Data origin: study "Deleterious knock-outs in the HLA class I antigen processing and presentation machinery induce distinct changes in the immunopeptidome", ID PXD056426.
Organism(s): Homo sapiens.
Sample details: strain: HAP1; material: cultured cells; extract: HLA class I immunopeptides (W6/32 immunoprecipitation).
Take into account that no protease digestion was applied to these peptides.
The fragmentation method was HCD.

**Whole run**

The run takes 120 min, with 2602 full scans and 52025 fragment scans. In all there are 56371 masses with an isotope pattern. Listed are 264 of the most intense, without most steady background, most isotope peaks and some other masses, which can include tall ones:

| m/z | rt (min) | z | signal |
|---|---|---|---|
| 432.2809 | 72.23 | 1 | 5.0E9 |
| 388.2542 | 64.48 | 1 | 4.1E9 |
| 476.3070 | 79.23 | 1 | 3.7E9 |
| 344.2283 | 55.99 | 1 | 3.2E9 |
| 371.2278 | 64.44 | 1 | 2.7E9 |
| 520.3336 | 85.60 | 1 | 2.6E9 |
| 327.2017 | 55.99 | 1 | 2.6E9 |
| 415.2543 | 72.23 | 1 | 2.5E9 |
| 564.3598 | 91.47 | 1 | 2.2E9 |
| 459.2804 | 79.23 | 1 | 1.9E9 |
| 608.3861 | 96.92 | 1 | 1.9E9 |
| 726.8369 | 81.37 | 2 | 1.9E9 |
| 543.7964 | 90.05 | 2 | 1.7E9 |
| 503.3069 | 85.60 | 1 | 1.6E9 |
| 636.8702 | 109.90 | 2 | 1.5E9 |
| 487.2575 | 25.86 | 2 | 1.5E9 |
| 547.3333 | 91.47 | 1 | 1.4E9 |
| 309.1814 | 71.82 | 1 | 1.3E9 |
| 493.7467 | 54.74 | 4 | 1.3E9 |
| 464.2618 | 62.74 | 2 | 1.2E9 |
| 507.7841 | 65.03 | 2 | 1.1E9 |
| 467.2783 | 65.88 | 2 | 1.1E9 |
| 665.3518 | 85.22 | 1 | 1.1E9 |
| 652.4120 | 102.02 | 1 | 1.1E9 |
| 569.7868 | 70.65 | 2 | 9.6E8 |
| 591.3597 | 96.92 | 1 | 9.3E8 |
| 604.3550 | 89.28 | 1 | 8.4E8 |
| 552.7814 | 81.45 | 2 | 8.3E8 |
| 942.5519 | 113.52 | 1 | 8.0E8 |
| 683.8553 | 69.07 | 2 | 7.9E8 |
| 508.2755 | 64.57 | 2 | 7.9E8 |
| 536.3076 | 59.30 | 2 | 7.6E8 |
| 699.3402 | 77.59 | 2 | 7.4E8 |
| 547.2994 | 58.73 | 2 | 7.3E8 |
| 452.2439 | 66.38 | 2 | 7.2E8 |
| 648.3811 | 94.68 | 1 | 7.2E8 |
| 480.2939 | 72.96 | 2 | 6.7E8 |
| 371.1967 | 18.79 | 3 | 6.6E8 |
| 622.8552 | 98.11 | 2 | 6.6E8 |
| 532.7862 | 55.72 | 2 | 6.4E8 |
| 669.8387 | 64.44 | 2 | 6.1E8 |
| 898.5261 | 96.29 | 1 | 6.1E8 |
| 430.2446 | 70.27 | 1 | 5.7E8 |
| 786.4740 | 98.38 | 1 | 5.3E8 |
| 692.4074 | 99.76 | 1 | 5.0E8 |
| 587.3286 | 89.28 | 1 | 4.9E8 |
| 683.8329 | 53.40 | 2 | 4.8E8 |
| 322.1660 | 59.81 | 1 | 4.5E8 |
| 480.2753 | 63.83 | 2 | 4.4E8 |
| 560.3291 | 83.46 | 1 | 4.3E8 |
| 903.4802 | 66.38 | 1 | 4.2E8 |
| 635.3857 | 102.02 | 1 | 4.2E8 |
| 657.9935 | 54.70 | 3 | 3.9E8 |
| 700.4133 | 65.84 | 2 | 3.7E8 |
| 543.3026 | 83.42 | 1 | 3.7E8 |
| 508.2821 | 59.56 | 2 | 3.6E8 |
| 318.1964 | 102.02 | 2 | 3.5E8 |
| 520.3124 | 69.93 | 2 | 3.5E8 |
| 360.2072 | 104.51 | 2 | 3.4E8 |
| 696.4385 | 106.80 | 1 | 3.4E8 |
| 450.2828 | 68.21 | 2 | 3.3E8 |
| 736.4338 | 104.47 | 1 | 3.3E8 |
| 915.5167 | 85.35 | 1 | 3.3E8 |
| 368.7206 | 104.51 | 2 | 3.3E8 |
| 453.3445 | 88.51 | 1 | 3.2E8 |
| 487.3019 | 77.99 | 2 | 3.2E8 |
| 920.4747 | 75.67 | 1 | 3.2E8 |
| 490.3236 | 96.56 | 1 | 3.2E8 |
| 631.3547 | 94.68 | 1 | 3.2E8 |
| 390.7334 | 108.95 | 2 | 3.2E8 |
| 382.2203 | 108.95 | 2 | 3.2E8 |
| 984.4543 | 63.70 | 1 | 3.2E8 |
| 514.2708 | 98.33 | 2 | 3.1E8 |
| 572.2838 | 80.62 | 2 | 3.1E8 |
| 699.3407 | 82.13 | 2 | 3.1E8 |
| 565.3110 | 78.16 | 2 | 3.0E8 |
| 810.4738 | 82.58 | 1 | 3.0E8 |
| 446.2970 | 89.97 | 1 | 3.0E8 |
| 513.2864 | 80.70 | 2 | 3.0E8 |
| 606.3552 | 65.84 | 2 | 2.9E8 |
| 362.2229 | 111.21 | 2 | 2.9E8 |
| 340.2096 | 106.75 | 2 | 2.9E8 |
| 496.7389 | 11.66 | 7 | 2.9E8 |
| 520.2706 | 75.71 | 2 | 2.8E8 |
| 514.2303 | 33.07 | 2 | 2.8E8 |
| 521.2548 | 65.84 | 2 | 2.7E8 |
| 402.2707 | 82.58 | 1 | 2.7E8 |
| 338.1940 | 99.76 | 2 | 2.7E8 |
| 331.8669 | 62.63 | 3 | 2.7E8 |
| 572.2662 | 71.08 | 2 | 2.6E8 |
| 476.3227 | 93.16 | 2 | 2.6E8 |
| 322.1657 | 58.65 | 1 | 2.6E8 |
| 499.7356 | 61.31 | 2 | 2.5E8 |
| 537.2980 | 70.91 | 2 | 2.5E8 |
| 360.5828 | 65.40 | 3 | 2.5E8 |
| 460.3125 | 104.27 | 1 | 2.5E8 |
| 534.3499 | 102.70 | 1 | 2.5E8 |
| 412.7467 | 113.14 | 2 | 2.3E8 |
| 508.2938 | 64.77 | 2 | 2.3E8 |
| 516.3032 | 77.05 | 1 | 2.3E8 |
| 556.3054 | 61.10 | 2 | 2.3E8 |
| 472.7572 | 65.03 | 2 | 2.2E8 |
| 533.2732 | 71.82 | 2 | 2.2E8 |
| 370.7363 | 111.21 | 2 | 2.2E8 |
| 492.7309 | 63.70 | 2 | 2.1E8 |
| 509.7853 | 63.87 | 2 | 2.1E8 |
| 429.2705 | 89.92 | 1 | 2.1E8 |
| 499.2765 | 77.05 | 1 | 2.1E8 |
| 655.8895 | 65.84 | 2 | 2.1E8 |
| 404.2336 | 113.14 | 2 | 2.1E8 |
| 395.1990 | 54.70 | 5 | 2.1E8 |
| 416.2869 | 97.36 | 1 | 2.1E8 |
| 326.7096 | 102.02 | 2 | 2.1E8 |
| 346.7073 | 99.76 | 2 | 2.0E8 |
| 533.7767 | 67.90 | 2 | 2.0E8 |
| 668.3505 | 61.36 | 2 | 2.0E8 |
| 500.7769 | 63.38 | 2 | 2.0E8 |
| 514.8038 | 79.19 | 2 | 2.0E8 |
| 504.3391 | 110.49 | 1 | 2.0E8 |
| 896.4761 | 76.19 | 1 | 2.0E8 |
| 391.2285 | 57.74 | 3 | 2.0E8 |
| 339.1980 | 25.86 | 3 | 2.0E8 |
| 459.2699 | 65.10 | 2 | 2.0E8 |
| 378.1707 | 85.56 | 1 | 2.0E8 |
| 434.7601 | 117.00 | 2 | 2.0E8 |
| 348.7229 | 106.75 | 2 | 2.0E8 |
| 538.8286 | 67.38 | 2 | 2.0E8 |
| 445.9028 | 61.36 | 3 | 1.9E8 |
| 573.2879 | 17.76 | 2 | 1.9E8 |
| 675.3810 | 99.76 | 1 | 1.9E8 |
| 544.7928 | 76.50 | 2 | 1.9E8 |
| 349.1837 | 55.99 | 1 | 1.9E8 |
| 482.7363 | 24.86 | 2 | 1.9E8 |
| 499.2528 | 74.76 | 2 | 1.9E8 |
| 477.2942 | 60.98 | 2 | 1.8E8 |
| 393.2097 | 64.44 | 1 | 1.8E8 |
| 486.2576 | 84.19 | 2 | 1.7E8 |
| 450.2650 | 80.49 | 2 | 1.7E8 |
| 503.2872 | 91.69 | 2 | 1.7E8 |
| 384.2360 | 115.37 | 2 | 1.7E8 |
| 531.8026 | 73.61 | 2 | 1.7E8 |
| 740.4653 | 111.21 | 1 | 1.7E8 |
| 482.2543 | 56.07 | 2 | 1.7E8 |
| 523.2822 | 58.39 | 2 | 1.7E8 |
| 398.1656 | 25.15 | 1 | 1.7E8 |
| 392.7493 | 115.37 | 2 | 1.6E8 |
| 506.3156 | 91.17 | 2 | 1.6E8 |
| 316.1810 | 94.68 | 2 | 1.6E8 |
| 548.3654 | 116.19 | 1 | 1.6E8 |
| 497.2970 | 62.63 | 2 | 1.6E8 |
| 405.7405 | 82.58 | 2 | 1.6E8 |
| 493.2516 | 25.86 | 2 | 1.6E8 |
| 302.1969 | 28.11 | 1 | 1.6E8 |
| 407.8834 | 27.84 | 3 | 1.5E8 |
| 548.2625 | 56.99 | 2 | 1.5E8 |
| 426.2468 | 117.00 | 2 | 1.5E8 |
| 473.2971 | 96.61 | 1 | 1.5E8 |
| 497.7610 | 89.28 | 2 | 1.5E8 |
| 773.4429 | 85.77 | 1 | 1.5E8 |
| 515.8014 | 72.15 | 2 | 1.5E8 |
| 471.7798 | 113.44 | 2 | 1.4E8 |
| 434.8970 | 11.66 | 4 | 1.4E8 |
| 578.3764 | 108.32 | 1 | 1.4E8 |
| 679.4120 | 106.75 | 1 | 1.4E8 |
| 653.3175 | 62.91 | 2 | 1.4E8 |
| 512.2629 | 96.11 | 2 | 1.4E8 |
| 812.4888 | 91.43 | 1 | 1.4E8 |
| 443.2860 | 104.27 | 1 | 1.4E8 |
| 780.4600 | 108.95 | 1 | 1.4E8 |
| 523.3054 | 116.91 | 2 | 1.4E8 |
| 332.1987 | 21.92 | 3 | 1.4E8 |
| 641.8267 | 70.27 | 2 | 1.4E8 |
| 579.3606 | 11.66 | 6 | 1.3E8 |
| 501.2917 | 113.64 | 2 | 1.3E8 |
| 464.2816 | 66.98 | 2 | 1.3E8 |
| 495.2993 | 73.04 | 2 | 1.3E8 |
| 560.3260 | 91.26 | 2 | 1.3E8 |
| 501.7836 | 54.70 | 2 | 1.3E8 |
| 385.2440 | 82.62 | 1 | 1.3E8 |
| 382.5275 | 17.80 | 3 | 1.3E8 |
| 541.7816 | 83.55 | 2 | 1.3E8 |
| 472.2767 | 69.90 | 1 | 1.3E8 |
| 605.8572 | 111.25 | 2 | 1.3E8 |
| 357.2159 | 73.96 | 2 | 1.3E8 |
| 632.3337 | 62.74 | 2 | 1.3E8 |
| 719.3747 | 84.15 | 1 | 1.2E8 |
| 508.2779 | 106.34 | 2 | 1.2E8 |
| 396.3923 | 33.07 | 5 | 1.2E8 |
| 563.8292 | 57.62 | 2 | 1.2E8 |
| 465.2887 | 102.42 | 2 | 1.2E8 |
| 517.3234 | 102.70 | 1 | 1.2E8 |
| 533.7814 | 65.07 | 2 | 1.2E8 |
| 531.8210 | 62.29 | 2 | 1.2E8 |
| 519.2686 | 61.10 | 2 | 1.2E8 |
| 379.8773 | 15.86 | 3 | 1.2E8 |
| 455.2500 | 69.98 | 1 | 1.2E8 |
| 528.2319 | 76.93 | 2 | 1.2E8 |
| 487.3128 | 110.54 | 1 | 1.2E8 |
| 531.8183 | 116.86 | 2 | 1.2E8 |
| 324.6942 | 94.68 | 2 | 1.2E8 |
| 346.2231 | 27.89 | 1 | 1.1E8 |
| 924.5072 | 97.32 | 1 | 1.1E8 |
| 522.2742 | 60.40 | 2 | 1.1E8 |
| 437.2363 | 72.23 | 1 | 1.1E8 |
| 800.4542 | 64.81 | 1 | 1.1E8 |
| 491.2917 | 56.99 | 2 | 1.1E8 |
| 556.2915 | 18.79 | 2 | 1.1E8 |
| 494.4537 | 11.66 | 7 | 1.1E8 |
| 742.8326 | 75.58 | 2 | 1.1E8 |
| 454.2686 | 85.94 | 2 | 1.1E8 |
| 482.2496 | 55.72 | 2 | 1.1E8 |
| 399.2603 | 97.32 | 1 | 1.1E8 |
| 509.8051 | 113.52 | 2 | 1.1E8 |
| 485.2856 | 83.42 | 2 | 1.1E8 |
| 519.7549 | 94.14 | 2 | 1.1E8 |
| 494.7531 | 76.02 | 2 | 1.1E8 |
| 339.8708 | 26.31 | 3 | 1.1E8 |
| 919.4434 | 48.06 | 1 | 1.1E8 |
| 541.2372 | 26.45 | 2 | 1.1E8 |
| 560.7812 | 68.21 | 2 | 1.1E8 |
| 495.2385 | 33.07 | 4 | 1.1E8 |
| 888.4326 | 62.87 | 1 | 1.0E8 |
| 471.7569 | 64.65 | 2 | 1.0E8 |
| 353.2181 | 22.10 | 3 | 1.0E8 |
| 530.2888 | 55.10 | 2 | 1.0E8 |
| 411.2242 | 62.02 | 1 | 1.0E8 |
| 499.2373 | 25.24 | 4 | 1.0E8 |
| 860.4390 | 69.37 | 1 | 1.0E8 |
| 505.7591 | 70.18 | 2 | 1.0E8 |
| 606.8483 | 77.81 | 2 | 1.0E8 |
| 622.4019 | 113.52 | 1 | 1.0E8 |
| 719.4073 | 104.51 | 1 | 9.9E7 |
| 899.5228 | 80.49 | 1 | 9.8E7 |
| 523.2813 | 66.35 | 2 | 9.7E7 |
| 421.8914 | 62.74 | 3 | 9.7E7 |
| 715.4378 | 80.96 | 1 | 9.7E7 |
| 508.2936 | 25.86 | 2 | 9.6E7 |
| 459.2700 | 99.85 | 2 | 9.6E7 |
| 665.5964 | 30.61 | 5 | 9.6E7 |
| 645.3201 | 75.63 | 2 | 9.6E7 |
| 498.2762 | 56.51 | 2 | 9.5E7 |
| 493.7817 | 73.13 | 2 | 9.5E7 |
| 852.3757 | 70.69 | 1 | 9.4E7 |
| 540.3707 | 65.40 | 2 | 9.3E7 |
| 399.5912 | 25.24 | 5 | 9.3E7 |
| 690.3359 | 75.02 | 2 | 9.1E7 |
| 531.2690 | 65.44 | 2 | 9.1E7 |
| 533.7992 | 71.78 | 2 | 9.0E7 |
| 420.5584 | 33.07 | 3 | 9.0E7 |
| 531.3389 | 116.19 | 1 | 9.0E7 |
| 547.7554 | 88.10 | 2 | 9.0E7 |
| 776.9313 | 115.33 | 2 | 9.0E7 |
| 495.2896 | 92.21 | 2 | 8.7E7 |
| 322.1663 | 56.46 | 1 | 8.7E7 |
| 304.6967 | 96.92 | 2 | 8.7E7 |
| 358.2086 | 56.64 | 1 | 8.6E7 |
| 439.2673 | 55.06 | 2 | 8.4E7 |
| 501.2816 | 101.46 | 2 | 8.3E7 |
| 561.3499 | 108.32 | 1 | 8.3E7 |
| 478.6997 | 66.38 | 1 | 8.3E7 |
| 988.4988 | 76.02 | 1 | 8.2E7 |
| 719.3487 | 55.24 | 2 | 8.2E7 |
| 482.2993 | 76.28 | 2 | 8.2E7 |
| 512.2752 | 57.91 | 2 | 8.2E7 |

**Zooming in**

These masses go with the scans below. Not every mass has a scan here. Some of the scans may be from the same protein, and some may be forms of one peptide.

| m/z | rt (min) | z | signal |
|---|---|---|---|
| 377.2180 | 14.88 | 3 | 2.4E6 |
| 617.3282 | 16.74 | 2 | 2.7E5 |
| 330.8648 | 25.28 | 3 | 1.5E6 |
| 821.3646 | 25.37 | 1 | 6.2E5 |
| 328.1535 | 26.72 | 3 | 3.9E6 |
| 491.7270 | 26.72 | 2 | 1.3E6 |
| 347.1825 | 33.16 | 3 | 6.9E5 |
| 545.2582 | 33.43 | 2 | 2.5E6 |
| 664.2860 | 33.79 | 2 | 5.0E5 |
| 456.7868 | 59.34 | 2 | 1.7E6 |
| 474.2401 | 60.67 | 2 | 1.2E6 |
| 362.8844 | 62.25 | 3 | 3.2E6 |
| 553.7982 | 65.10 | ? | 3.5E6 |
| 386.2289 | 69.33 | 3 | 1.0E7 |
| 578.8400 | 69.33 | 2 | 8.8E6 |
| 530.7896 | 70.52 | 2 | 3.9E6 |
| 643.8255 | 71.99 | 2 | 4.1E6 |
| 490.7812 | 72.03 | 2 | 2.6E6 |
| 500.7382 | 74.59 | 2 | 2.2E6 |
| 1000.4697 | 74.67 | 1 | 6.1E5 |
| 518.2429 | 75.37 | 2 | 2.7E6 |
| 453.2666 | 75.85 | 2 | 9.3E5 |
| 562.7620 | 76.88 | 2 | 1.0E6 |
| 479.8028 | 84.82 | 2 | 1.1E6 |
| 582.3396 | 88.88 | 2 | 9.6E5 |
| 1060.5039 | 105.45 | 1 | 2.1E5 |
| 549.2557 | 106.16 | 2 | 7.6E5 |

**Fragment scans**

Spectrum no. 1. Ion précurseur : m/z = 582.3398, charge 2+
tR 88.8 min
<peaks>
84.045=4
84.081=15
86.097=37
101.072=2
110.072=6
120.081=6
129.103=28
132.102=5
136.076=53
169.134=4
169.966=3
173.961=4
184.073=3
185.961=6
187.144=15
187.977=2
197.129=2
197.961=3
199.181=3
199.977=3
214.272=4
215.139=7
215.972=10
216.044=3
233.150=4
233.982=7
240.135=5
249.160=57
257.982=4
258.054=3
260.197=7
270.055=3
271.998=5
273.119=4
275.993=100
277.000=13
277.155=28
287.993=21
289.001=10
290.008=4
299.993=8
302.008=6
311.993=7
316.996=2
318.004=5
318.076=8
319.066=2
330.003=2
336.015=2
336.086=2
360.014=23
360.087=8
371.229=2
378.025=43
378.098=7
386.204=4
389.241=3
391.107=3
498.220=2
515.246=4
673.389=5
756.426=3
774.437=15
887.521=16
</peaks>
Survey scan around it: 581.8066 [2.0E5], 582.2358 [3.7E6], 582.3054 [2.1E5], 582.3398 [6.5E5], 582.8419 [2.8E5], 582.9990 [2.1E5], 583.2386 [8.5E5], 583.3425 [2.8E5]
Peptide candidates:
* YLITGNLEKL [secure, 99%]
Protein: Coatomer subunit alpha (COPA, P53621)
Interpreted peaks:
- 84.045: imm E-H2O
- 84.081: imm K-NH3
- 86.097: imm L/I
- 132.102: y1
- 136.076: imm Y
- 249.160: a2
- 260.197: y2
- 273.119: TGN internal
- 277.155: b2
- 371.229: y3-H2O
- 386.204: ITGN internal
- 389.241: y3
- 673.389: y6
- 756.426: y7-H2O
- 774.437: y7
- 887.521: y8

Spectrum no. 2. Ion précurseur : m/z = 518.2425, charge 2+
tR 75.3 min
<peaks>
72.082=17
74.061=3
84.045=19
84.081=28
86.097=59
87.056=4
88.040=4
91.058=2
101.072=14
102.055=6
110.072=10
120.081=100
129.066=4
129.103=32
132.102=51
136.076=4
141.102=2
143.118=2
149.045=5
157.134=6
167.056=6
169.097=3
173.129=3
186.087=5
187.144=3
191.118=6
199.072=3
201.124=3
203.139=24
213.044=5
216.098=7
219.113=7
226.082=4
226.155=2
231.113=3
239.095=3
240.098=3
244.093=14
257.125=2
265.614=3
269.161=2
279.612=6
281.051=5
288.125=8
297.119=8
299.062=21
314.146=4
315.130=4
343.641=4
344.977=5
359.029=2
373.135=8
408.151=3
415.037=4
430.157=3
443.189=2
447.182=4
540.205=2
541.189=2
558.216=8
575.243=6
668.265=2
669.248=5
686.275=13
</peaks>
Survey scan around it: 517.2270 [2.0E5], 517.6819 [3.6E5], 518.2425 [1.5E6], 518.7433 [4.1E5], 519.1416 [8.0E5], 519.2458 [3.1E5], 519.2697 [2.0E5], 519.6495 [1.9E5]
Peptide candidates:
* NEEGQQFAL [secure, 99%]
Protein: Serine/threonine-protein kinase RIO2 (RIOK2, Q9BVS4)
Interpreted peaks:
- 84.045: imm E-H2O
- 86.097: imm L/I
- 87.056: a1
- 101.072: imm Q
- 102.055: imm E
- 120.081: imm F
- 132.102: y1
- 186.087: GQ internal
- 191.118: FA-CO internal
- 203.139: y2
- 216.098: a2
- 219.113: FA internal
- 226.082: b2-H2O
- 244.093: b2
- 257.125: QQ internal
- 297.119: EGQ-H2O internal
- 314.146: GQQ internal
- 315.130: EGQ internal
- 373.135: b3
- 430.157: b4
- 443.189: EGQQ internal
- 540.205: b5-H2O
- 541.189: b5-NH3
- 558.216: b5
- 668.265: b6-H2O
- 669.248: b6-NH3
- 686.275: b6

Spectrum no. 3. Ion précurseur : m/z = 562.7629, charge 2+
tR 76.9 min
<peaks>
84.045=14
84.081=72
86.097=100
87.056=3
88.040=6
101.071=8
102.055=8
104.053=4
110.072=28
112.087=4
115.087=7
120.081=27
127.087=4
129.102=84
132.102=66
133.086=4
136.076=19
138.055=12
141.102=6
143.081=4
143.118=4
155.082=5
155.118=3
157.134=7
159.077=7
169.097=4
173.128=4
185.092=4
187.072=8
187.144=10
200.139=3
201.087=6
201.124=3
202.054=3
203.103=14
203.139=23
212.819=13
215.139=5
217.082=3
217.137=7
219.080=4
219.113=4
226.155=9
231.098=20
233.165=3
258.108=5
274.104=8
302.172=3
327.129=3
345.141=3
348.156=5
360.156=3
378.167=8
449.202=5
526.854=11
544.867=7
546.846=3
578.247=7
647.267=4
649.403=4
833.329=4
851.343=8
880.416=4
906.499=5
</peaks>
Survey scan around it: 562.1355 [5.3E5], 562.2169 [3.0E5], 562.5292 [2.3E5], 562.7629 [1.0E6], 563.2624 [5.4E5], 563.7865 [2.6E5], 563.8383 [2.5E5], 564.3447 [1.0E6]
Peptide candidates:
* TEFAESADAAL [secure, 99%]
Protein: Glycophorin-C (GYPC, P04921)
Interpreted peaks:
- 84.045: imm E-H2O
- 86.097: imm L/I
- 88.040: imm D
- 102.055: imm E
- 120.081: imm F
- 132.102: y1
- 203.103: a2
- 203.139: y2
- 231.098: b2
- 258.108: ADA internal
- 274.104: SAD internal
- 345.141: SADA internal
- 348.156: EFA internal
- 360.156: b3-H2O
- 378.167: b3
- 449.202: b4
- 578.247: b5
- 647.267: b6-H2O
- 833.329: b8-H2O
- 851.343: b8

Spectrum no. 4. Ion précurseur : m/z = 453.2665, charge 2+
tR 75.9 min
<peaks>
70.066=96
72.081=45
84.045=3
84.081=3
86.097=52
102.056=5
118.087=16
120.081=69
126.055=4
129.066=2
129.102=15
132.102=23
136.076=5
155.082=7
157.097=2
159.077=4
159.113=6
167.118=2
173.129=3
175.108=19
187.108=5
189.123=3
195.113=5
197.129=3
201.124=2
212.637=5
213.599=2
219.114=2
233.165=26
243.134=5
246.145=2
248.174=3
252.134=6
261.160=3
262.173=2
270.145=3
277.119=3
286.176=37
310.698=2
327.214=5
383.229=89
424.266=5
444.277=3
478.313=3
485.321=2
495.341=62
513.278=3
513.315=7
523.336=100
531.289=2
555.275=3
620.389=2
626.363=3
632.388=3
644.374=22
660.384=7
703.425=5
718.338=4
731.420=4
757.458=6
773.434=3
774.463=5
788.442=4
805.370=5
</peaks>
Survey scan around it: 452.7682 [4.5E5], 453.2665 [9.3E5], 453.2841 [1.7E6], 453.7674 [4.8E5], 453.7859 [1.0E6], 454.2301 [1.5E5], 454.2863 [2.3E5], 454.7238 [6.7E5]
Peptide candidates:
* RLSGVFAGV [probable, 95%]
Protein: Hormone-sensitive lipase (LIPE, Q05469)
Interpreted peaks:
- 72.081: imm V
- 86.097: imm L/I
- 118.087: y1
- 120.081: imm F
- 157.097: y2-H2O
- 175.108: y2
- 246.145: y3
- 485.321: a5
- 513.315: b5
- 632.388: a6
- 660.384: b6
- 703.425: a7
- 731.420: b7
- 788.442: b8
Further peaks fit a co-eluting peptide: RLGPVPPGL, 2+, precursor 453.28. Ions: y1 132.102, y2 189.123, y3 286.176, b3 327.214, y4 383.229, b4 424.266, b5 523.336, b6 620.389, b8 774.463

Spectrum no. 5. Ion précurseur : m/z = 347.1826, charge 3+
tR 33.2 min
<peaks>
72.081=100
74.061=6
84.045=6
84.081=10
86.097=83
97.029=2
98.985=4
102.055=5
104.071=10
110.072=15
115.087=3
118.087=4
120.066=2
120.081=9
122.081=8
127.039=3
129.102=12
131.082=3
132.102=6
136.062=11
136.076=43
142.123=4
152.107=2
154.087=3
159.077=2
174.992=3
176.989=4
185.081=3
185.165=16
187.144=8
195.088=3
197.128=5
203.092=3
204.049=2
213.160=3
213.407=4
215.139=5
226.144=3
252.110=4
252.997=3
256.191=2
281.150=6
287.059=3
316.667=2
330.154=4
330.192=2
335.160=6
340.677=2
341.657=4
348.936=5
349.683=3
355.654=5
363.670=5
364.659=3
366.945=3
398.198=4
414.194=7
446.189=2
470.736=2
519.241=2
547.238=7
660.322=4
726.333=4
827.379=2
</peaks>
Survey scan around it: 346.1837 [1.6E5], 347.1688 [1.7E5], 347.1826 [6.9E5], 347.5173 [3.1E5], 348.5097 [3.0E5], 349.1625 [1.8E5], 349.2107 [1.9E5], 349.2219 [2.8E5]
Peptide candidates:
* VLTGHNHYV [secure, 99%]
Protein: Coatomer subunit alpha (COPA, P53621)
Interpreted peaks:
- 72.081: imm V
- 74.061: imm T
- 86.097: imm L/I
- 110.072: imm H
- 118.087: y1
- 131.082: TG-CO internal
- 136.076: imm Y
- 159.077: TG internal
- 185.165: a2
- 187.144: LT-CO internal
- 195.088: GH internal
- 197.128: LT-H2O internal
- 213.160: b2
- 215.139: LT internal
- 252.110: HN internal
- 281.150: y2
- 335.160: y5^2
- 363.670: y6^2
- 414.194: y7^2
- 446.189: GHNH internal
- 470.736: y8^2
- 726.333: y6
- 827.379: y7

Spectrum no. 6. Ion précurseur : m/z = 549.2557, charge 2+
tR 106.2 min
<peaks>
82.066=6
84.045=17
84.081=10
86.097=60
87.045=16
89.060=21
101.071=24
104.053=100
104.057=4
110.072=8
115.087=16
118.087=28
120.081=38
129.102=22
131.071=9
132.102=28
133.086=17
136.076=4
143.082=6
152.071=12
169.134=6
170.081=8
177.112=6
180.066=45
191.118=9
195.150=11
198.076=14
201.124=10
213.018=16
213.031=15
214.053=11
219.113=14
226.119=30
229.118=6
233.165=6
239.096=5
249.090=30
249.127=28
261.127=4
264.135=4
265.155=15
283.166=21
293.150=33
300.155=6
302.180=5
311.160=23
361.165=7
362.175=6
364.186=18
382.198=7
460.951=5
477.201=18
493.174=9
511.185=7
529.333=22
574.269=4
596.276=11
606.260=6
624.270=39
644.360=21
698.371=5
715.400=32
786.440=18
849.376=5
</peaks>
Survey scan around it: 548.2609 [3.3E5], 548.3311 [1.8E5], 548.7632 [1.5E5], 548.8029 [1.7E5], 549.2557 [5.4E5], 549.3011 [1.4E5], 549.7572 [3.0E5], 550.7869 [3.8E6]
Peptide candidates:
* TM[Oxidation]IDFPQMV [secure, 99%]
Protein: Serine/threonine-protein kinase RIO2 (RIOK2, Q9BVS4)
Interpreted peaks:
- 84.045: imm Q-NH3
- 86.097: imm L/I
- 101.071: imm Q
- 104.053: imm M
- 118.087: y1
- 120.081: imm F
- 249.090: b2
- 249.127: y2
- 362.175: b3
- 477.201: b4
- 596.276: a5
- 606.260: b5-H2O
- 624.270: b5
- 849.376: b7

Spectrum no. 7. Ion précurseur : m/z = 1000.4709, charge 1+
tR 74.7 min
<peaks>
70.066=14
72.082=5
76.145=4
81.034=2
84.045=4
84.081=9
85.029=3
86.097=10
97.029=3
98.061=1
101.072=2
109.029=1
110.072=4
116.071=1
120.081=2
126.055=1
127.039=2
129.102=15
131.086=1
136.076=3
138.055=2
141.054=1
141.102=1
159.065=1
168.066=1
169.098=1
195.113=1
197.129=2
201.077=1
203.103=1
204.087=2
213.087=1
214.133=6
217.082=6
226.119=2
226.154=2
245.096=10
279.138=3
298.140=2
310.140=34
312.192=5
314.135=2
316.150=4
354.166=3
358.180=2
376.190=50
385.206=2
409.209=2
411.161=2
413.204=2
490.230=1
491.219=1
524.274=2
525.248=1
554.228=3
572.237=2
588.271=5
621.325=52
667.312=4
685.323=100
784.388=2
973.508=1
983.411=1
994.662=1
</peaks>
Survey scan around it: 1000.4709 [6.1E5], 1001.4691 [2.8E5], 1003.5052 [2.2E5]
Peptide candidates:
* SEVPPDPM[Oxidation]L [secure, 99%]
Protein: Nicotinate phosphoribosyltransferase (NAPRT, Q6XQN6)
Interpreted peaks:
- 70.066: imm P
- 72.082: imm V
- 84.045: imm E-H2O
- 86.097: imm L/I
- 195.113: PP internal
- 197.129: VP internal
- 213.087: PD internal
- 217.082: b2
- 245.096: PM[Oxidation] internal
- 279.138: y2
- 310.140: PPD internal
- 312.192: y3-CH4SO
- 316.150: b3
- 358.180: y3-H2O
- 376.190: y3
- 385.206: a4
- 409.209: VPPD internal
- 413.204: b4
- 491.219: y4
- 524.274: y5-CH4SO
- 554.228: PPDPM[Oxidation] internal
- 588.271: y5
- 621.325: y6-CH4SO
- 667.312: y6-H2O
- 685.323: y6
- 784.388: y7

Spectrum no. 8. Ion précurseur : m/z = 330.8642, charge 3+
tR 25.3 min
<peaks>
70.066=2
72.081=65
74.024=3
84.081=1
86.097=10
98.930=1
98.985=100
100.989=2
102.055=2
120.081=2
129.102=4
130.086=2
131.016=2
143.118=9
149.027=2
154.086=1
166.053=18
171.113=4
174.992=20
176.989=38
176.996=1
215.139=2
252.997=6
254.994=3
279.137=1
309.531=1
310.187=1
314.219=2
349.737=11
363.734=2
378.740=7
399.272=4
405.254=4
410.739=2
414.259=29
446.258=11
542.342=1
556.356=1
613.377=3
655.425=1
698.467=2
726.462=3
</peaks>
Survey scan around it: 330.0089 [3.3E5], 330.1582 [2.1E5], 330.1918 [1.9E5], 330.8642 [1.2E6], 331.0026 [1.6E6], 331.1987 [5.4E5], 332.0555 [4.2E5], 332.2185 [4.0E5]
Peptide candidates:
* VAVRKSAIM[Oxidation] [uncertain, 50%]
* AVRKSAIM[Oxidation]V [outside chance, 25%]
Interpreted peaks for the leading candidate:
- 72.081: imm V
- 84.081: imm K-NH3
- 86.097: imm L/I
- 102.055: y1-CH4SO
- 143.118: a2
- 166.053: y1
- 171.113: b2
- 215.139: y2-CH4SO
- 279.137: y2
- 309.531: prec-CH4SO^3
- 378.740: y7-CH4SO^2
- 410.739: y7^2
- 414.259: y8-CH4SO^2
- 446.258: y8^2

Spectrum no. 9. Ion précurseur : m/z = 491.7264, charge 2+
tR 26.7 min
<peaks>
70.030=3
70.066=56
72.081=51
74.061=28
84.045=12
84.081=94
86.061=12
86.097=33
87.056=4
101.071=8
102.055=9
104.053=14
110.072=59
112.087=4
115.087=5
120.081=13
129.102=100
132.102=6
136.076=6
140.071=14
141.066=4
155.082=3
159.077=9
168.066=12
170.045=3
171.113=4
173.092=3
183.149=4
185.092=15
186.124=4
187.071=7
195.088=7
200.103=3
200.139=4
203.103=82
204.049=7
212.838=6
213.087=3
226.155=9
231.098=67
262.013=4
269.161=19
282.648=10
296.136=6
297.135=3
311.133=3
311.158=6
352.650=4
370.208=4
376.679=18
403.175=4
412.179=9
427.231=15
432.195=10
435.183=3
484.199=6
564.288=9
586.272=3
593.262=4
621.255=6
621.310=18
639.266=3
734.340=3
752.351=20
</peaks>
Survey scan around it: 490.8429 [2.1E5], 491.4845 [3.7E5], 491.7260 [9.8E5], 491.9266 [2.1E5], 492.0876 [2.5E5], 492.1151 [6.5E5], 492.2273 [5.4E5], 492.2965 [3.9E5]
Peptide candidates:
* TEMGHGTHL [secure, 99%]
Protein: Peroxisomal acyl-coenzyme A oxidase 1 (ACOX1, Q15067)
Interpreted peaks:
- 74.061: a1
- 84.045: imm E-H2O
- 86.097: imm L/I
- 102.055: imm E
- 104.053: imm M
- 110.072: imm H
- 132.102: y1
- 141.066: GT-H2O internal
- 159.077: GT internal
- 195.088: GH internal
- 203.103: a2
- 213.087: b2-H2O
- 231.098: b2
- 269.161: y2
- 282.648: y5^2
- 296.136: HGT internal
- 311.158: y6^2
- 370.208: y3
- 376.679: y7^2
- 427.231: y4
- 432.195: y8-H2O^2
- 564.288: y5
- 621.310: y6
- 734.340: y7-H2O
- 752.351: y7

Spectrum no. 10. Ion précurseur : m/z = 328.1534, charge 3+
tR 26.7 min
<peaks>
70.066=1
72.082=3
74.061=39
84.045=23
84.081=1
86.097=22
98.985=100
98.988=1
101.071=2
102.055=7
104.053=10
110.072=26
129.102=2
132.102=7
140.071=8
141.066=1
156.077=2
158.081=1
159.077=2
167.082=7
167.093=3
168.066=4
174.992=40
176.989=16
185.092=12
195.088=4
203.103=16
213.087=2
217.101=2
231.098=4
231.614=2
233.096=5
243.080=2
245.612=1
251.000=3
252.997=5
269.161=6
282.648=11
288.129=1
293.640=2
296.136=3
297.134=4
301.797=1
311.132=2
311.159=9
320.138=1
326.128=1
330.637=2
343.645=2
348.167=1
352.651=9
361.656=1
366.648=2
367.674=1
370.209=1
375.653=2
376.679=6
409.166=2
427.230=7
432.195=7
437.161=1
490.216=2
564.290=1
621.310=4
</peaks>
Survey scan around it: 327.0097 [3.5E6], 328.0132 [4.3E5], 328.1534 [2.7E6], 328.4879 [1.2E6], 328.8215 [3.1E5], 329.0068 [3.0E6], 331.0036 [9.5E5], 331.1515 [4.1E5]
Same neutral mass as scan 9, in a different charge state and at about the same time. Recurring here: scan 9's y2, y3, y4, y5, y5^2, y6, y6^2 and y7^2.
Peptide candidates:
* TEMGHGTHL [secure, 99%]
Protein: Peroxisomal acyl-coenzyme A oxidase 1 (ACOX1, Q15067)
Interpreted peaks:
- 74.061: a1
- 84.045: imm E-H2O
- 86.097: imm L/I
- 102.055: imm E
- 104.053: imm M
- 110.072: imm H
- 132.102: y1
- 203.103: a2
- 213.087: b2-H2O
- 231.098: b2
- 269.161: y2
- 282.648: y5^2
- 296.136: HGT internal
- 311.159: y6^2
- 326.128: MGH internal
- 367.674: y7-H2O^2
- 370.209: y3
- 376.679: y7^2
- 427.230: y4
- 432.195: y8-H2O^2
- 564.290: y5
- 621.310: y6

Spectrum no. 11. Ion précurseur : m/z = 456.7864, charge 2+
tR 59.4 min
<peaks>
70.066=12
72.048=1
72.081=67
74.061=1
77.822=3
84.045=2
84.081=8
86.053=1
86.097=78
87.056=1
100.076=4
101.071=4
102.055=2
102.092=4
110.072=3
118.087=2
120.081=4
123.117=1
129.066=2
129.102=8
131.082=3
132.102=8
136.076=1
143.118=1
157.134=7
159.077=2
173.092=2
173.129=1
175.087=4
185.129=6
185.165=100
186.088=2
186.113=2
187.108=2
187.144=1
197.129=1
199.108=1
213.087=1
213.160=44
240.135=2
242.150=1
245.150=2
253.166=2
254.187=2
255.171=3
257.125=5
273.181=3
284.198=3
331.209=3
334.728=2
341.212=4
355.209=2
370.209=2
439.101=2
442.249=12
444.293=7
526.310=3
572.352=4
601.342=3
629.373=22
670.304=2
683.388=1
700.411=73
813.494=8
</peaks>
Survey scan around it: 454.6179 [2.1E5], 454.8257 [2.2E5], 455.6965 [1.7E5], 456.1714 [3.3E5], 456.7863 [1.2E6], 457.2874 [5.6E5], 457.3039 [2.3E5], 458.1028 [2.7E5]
Peptide candidates:
* VLAGQLRGV [secure, 99%]
Protein: Nicotinate phosphoribosyltransferase (NAPRT, Q6XQN6)
Interpreted peaks:
- 72.081: imm V
- 84.045: imm Q-NH3
- 86.097: imm L/I
- 100.076: y1-H2O
- 101.071: imm Q
- 118.087: y1
- 129.066: AG internal
- 157.134: LA-CO internal
- 185.129: LA internal
- 185.165: a2
- 186.088: GQ internal
- 213.160: b2
- 242.150: QL internal
- 257.125: AGQ internal
- 284.198: b3
- 331.209: y3
- 370.209: LAGQ internal
- 444.293: y4
- 572.352: y5
- 629.373: y6
- 683.388: y7-NH3
- 700.411: y7
- 813.494: y8

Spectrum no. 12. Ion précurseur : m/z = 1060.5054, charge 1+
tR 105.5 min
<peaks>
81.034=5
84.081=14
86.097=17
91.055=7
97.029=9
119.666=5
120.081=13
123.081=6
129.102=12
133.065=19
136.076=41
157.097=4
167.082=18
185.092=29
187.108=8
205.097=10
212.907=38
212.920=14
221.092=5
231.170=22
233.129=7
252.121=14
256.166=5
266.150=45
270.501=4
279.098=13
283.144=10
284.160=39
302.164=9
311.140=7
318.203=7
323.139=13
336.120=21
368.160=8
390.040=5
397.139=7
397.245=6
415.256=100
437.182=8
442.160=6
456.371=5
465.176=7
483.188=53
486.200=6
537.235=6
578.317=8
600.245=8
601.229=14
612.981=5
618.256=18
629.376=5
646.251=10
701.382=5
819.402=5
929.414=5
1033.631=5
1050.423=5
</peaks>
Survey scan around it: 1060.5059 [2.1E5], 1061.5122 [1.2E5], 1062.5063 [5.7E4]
Peptide candidates:
* FGYDYPSVL [secure, 99%]
Protein: Oxidative stress-induced growth inhibitor 2 (OSGIN2, Q9Y236)
Interpreted peaks:
- 86.097: imm L/I
- 120.081: imm F
- 136.076: imm Y
- 205.097: b2
- 231.170: y2
- 266.150: PSV-H2O internal
- 284.160: PSV internal
- 318.203: y3
- 336.120: GYD internal
- 368.160: b3
- 397.245: y4-H2O
- 415.256: y4
- 442.160: YDY internal
- 465.176: b4-H2O
- 483.188: b4
- 578.317: y5
- 618.256: a5
- 646.251: b5

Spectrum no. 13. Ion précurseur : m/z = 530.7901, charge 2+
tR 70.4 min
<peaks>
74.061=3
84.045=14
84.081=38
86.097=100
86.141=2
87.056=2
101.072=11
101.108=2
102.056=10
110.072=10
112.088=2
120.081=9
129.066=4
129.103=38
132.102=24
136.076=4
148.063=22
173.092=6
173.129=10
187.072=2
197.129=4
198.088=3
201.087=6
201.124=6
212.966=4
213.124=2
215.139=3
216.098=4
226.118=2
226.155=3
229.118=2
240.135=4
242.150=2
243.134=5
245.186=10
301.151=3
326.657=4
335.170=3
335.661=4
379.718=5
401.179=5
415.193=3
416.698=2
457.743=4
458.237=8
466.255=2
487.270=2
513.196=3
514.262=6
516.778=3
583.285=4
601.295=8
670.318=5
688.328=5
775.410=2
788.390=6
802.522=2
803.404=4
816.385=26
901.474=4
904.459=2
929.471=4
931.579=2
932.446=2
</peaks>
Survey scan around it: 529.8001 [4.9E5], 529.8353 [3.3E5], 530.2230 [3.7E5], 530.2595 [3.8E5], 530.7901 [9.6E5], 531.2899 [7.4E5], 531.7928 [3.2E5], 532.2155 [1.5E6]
Peptide candidates:
* REDLSSQLL [secure, 99%]
Protein: Golgin subfamily A member 1 (GOLGA1, Q92805)
Interpreted peaks:
- 84.045: imm E-H2O
- 86.097: imm L/I
- 101.072: imm Q
- 102.056: imm E
- 112.088: imm R-NH3
- 132.102: y1
- 173.129: LS-CO internal
- 198.088: SQ-H2O internal
- 201.124: LS internal
- 216.098: SQ internal
- 229.118: DL internal
- 242.150: QL internal
- 245.186: y2
- 301.151: b5^2
- 335.661: b6-H2O^2
- 401.179: b3
- 514.262: b4
- 583.285: b5-H2O
- 601.295: b5
- 670.318: b6-H2O
- 688.328: b6
- 788.390: a7
- 816.385: b7
- 901.474: a8
- 904.459: y8
- 929.471: b8

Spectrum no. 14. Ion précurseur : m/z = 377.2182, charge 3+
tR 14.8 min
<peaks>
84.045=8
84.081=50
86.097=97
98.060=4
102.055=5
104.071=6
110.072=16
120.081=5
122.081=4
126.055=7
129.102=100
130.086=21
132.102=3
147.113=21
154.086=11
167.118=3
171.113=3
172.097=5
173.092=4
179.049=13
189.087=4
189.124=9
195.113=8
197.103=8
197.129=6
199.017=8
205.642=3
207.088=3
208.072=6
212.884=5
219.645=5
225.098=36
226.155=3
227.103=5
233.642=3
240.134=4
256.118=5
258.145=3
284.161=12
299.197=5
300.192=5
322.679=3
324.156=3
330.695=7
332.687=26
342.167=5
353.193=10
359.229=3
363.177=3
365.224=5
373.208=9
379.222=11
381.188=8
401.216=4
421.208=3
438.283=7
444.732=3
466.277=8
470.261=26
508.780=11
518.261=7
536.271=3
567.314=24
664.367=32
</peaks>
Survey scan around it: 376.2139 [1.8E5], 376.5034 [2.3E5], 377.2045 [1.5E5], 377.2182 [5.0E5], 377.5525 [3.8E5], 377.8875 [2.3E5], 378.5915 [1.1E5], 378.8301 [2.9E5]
Peptide candidates:
* LKSHPPPPEK [secure, 99%]
Protein: Negative regulator of P-body association (NBDY, A0A0U1RRE5)
Interpreted peaks:
- 84.045: imm E-H2O
- 84.081: imm K-NH3
- 86.097: imm L/I
- 102.055: imm E
- 110.072: imm H
- 129.102: y1-H2O
- 130.086: y1-NH3
- 147.113: y1
- 167.118: PP-CO internal
- 195.113: PP internal
- 197.103: SH-CO internal
- 207.088: SH-H2O internal
- 225.098: SH internal
- 227.103: PE internal
- 233.642: b4^2
- 258.145: y2-H2O
- 284.161: y5^2
- 324.156: PPE internal
- 330.695: b6^2
- 332.687: y6^2
- 353.193: KSH internal
- 373.208: y3
- 379.222: b7^2
- 401.216: y7^2
- 421.208: PPPE internal
- 438.283: a4
- 444.732: y8^2
- 466.277: b4
- 470.261: y4
- 508.780: y9^2
- 518.261: PPPPE internal
- 567.314: y5
- 664.367: y6

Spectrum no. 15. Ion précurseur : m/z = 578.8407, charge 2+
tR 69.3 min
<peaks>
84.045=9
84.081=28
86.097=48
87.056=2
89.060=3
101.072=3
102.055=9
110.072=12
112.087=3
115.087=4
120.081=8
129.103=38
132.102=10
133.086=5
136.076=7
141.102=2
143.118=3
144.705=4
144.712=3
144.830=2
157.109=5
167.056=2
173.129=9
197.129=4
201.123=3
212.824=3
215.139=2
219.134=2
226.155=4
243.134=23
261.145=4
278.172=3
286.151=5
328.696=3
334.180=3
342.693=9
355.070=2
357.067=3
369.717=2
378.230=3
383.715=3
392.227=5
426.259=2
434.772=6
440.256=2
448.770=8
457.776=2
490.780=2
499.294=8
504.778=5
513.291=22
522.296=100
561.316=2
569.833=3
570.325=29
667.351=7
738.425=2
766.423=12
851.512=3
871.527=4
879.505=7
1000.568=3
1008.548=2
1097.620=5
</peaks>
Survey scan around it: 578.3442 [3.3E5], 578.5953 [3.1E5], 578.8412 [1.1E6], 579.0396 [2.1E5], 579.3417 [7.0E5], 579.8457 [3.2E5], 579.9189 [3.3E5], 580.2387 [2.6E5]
Peptide candidates:
* RELREVIEL [secure, 99%]
Protein: 26S proteasome regulatory subunit 10B (PSMC6, P62333)
Interpreted peaks:
- 84.045: imm E-H2O
- 86.097: imm L/I
- 102.055: imm E
- 112.087: imm R-NH3
- 132.102: y1
- 243.134: y2-H2O
- 261.145: y2
- 278.172: b4^2
- 286.151: b2
- 334.180: b5-NH3^2
- 342.693: b5^2
- 383.715: b6-NH3^2
- 392.227: b6^2
- 440.256: b7-NH3^2
- 448.770: b7^2
- 504.778: b8-NH3^2
- 513.291: b8^2
- 569.833: prec-H2O^2
- 570.325: prec-NH3^2
- 667.351: b5-NH3
- 766.423: b6-NH3
- 871.527: y7
- 879.505: b7-NH3
- 1000.568: y8
- 1008.548: b8-NH3

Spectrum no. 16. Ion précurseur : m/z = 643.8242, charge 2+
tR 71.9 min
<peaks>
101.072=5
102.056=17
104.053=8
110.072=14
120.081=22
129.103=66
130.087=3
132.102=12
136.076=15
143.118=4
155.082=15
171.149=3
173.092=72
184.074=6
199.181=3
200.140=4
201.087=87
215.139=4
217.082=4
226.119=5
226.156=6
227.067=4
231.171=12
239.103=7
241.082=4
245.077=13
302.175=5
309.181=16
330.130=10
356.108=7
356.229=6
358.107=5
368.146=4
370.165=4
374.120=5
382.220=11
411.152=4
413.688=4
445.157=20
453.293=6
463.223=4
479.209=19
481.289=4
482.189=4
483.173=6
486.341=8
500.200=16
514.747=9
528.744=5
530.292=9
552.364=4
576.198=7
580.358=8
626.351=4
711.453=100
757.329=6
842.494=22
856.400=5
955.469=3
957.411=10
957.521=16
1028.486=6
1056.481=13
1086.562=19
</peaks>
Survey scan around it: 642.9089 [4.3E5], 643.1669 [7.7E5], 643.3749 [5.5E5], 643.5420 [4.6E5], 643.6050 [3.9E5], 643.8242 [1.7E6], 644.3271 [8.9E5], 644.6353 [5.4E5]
Peptide candidates:
* AEEDMPQRVVL [secure, 99%]
Protein: Mediator of DNA damage checkpoint protein 1 (MDC1, Q14676)
Interpreted peaks:
- 101.072: imm Q
- 102.056: imm E
- 104.053: imm M
- 132.102: y1
- 173.092: a2
- 201.087: b2
- 217.082: ED-CO internal
- 226.119: PQ internal
- 227.067: ED-H2O internal
- 231.171: y2
- 245.077: ED internal
- 330.130: b3
- 356.108: EED-H2O internal
- 356.229: y6^2
- 374.120: EED internal
- 382.220: PQR internal
- 445.157: b4
- 479.209: b8^2
- 481.289: PQRV internal
- 486.341: y4
- 528.744: b9^2
- 576.198: b5
- 580.358: PQRVV internal
- 711.453: y6
- 842.494: y7
- 957.411: b8
- 957.521: y8
- 1028.486: a9
- 1056.481: b9
- 1086.562: y9

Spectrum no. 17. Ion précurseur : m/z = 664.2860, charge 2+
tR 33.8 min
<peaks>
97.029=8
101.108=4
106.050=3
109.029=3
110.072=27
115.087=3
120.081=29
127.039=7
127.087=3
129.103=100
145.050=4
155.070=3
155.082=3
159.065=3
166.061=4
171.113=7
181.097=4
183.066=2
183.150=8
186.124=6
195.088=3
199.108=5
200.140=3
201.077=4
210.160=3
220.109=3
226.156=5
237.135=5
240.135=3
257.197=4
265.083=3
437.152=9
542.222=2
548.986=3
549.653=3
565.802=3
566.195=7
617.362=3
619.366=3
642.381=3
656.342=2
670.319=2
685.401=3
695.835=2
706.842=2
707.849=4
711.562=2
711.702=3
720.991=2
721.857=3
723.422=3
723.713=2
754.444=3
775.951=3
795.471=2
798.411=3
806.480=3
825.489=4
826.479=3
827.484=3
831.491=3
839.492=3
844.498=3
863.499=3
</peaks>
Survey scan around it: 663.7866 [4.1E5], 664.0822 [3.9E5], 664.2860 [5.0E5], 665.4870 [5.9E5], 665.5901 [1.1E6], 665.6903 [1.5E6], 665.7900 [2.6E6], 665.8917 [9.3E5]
Peptide candidates: no peptide assigned

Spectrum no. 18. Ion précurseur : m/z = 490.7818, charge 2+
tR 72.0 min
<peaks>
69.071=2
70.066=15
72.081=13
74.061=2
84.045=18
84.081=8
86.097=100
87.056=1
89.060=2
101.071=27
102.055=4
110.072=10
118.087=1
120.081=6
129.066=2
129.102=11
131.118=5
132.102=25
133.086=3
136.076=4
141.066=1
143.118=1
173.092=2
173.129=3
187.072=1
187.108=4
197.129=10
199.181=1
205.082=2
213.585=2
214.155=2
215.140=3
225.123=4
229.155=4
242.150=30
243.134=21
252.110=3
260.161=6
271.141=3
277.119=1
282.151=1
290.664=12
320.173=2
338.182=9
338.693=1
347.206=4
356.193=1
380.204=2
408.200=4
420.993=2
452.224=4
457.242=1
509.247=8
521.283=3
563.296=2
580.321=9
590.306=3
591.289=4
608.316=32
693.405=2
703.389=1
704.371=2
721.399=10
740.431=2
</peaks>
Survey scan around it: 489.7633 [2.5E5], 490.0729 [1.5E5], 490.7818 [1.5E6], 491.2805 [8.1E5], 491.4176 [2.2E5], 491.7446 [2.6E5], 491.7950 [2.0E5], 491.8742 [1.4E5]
Peptide candidates:
* SLHNGVIQL [secure, 99%]
Protein: Coatomer subunit alpha (COPA, P53621)
Interpreted peaks:
- 72.081: imm V
- 84.045: imm Q-NH3
- 86.097: imm L/I
- 87.056: imm N
- 101.071: imm Q
- 110.072: imm H
- 132.102: y1
- 173.129: a2
- 242.150: y2-H2O
- 243.134: y2-NH3
- 252.110: HN internal
- 260.161: y2
- 271.141: NGV internal
- 320.173: b3-H2O
- 338.182: b3
- 408.200: HNGV internal
- 452.224: b4
- 509.247: b5
- 580.321: a6
- 590.306: b6-H2O
- 591.289: b6-NH3
- 608.316: b6
- 693.405: a7
- 703.389: b7-H2O
- 704.371: b7-NH3
- 721.399: b7

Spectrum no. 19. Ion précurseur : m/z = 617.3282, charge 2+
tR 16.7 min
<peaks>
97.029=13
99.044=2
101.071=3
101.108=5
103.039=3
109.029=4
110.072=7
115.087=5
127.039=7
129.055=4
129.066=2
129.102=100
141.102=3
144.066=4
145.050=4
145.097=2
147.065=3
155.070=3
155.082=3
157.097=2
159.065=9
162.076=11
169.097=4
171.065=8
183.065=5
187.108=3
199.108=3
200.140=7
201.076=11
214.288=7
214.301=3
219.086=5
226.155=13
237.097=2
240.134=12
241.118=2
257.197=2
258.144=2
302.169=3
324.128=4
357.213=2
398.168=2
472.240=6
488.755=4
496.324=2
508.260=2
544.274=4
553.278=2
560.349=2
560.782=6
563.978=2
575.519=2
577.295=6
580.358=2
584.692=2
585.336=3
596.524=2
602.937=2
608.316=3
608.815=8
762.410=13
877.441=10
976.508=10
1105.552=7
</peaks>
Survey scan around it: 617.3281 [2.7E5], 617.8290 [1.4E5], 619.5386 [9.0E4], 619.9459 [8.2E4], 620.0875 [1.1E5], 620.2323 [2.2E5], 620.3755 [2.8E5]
Peptide candidates:
* KEVDGKSRDSL [secure, 99%]
Protein: Nuclear RNA export factor 1 (NXF1, Q9UBU9)
Interpreted peaks:
- 101.108: a1
- 240.134: b2-H2O
- 241.118: b2-NH3
- 258.144: b2
- 357.213: b3
- 472.240: b4
- 488.755: y9^2
- 508.260: b9^2
- 544.274: y10-H2O^2
- 553.278: y10^2
- 577.295: y5
- 608.316: prec-H2O^2
- 608.815: prec-NH3^2
- 762.410: y7
- 877.441: y8
- 976.508: y9
- 1105.552: y10

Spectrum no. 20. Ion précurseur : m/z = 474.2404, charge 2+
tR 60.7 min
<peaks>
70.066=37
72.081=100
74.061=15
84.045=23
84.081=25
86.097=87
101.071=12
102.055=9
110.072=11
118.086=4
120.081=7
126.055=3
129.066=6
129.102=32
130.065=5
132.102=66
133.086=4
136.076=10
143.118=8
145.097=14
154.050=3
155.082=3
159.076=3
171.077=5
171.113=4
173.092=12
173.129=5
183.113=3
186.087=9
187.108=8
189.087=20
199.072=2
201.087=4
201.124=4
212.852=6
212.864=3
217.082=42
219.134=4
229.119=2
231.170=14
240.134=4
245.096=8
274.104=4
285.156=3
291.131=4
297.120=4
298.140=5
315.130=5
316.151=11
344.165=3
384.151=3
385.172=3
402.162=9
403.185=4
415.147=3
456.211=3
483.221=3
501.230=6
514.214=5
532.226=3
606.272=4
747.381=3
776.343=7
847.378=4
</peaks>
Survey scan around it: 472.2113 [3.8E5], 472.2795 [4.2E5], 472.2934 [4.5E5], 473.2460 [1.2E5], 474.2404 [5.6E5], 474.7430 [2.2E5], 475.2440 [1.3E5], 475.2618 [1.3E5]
Peptide candidates:
* SEVSEGQVL [secure, 99%]
Protein: ATPase family gene 2 protein homolog A (AFG2A, Q8NB90)
Interpreted peaks:
- 72.081: imm V
- 84.045: imm E-H2O
- 86.097: imm L/I
- 101.071: imm Q
- 102.055: imm E
- 132.102: y1
- 186.087: GQ internal
- 187.108: VS internal
- 189.087: a2
- 199.072: b2-H2O
- 201.124: EV-CO internal
- 217.082: b2
- 229.119: EV internal
- 231.170: y2
- 274.104: SEG internal
- 285.156: GQV internal
- 297.120: EGQ-H2O internal
- 298.140: b3-H2O
- 315.130: EGQ internal
- 316.151: b3
- 385.172: b4-H2O
- 402.162: SEGQ internal
- 403.185: b4
- 514.214: b5-H2O
- 532.226: b5

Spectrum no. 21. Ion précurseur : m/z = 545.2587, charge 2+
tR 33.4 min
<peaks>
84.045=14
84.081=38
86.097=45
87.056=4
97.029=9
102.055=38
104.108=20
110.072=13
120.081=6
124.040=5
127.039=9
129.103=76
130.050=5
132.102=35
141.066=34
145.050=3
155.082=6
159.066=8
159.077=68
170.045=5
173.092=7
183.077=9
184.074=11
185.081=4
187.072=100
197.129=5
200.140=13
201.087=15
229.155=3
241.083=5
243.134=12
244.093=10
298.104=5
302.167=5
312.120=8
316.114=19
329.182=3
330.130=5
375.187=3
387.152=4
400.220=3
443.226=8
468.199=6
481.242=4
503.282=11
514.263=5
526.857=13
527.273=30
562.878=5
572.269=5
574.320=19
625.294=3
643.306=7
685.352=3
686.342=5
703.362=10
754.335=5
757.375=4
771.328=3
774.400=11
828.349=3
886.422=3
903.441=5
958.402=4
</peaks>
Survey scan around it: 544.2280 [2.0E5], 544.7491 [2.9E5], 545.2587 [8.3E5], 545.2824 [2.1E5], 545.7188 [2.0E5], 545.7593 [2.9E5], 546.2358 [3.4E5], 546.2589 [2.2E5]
Peptide candidates:
* GEEAEAKNEL [secure, 99%]
Protein: Hormone-sensitive lipase (LIPE, Q05469)
Interpreted peaks:
- 84.045: imm E-H2O
- 84.081: imm K-NH3
- 86.097: imm L/I
- 87.056: imm N
- 102.055: imm E
- 132.102: y1
- 159.077: a2
- 173.092: EA-CO internal
- 183.077: EA-H2O internal
- 187.072: b2
- 200.140: AK internal
- 201.087: EA internal
- 243.134: y2-H2O
- 244.093: NE internal
- 298.104: b3-H2O
- 312.120: EEA-H2O internal
- 316.114: b3
- 329.182: EAK internal
- 330.130: EEA internal
- 375.187: y3
- 387.152: b4
- 400.220: AEAK internal
- 443.226: EAKN internal
- 503.282: y4
- 574.320: y5
- 685.352: y6-H2O
- 686.342: y6-NH3
- 703.362: y6
- 757.375: y7-NH3
- 774.400: y7
- 886.422: y8-NH3
- 903.441: y8

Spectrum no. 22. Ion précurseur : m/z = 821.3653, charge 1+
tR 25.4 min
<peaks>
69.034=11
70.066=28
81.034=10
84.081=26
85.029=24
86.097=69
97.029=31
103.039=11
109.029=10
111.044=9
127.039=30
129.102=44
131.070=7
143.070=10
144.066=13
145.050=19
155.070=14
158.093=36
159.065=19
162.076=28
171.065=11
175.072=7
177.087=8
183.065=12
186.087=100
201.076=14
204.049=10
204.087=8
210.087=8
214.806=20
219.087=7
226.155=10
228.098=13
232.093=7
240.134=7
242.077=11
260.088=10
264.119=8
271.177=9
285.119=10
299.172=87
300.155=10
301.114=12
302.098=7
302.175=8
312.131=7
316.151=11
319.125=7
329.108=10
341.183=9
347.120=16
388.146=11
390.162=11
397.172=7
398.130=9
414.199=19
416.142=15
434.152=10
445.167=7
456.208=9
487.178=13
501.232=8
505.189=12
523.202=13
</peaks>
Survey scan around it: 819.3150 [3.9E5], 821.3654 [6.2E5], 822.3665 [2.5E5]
Peptide candidates:
* NAIDSGSSA [secure, 99%]
Protein: Syndecan-3 (SDC3, O75056)
Interpreted peaks:
- 86.097: imm L/I
- 158.093: a2
- 177.087: y2
- 186.087: b2
- 232.093: SGS internal
- 242.077: DSG-H2O internal
- 260.088: DSG internal
- 264.119: y3
- 271.177: a3
- 299.172: b3
- 300.155: AID internal
- 316.151: IDS internal
- 319.125: SGSS internal
- 347.120: DSGS internal
- 390.162: y5-H2O
- 397.172: b4-NH3
- 414.199: b4
- 501.232: b5
- 505.189: y6-H2O
- 523.202: y6

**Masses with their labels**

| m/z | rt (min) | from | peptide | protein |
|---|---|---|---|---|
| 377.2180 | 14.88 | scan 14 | LKSHPPPPEK | NBDY |
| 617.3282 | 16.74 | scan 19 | KEVDGKSRDSL | NXF1 |
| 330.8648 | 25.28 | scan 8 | VAVRKSAIM[Oxidation] (uncertain) | - |
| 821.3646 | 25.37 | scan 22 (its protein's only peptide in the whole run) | NAIDSGSSA | SDC3 (rests on one peptide) |
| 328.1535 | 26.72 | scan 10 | TEMGHGTHL | ACOX1 |
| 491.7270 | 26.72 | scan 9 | TEMGHGTHL | ACOX1 |
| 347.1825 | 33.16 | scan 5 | VLTGHNHYV | COPA |
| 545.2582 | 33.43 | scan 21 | GEEAEAKNEL | LIPE |
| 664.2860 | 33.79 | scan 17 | unknown | - |
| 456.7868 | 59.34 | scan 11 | VLAGQLRGV | NAPRT |
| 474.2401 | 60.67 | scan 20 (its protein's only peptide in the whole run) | SEVSEGQVL | AFG2A (rests on one peptide) |
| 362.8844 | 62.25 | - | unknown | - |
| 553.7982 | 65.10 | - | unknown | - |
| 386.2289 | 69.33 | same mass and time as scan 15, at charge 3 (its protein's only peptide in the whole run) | RELREVIEL | PSMC6 (rests on one peptide) |
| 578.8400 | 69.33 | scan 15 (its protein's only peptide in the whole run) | RELREVIEL | PSMC6 (rests on one peptide) |
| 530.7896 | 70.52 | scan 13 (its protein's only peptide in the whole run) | REDLSSQLL | GOLGA1 (rests on one peptide) |
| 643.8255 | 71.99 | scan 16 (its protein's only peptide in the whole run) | AEEDMPQRVVL | MDC1 (rests on one peptide) |
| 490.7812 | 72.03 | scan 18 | SLHNGVIQL | COPA |
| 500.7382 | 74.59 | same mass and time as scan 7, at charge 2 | SEVPPDPM[Oxidation]L | NAPRT |
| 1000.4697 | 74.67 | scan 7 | SEVPPDPM[Oxidation]L | NAPRT |
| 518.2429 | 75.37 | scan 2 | NEEGQQFAL | RIOK2 |
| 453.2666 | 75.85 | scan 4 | RLSGVFAGV | LIPE |
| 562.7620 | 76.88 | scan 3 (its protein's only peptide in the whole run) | TEFAESADAAL | GYPC (rests on one peptide) |
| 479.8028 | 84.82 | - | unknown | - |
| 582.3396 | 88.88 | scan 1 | YLITGNLEKL | COPA |
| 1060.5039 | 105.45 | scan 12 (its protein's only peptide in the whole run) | FGYDYPSVL | OSGIN2 (rests on one peptide) |
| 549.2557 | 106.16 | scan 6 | TM[Oxidation]IDFPQMV | RIOK2 |

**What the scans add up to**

- Scans 1, 5 and 18: 3 peptides of Coatomer subunit alpha (COPA, P53621). These scans cover residues 27-35, 130-138 and 707-716 of its 1224 residues.
- Scans 2 and 6: 2 peptides of Serine/threonine-protein kinase RIO2 (RIOK2, Q9BVS4). These scans cover residues 114-122 and 243-251 of its 552 residues.
- Scans 4 and 21: 2 peptides of Hormone-sensitive lipase (LIPE, Q05469). These scans cover residues 333-341 and 919-928 of its 1076 residues.
- Scans 7 and 11: 2 peptides of Nicotinate phosphoribosyltransferase (NAPRT, Q6XQN6). These scans cover residues 197-205 and 222-230 of its 538 residues.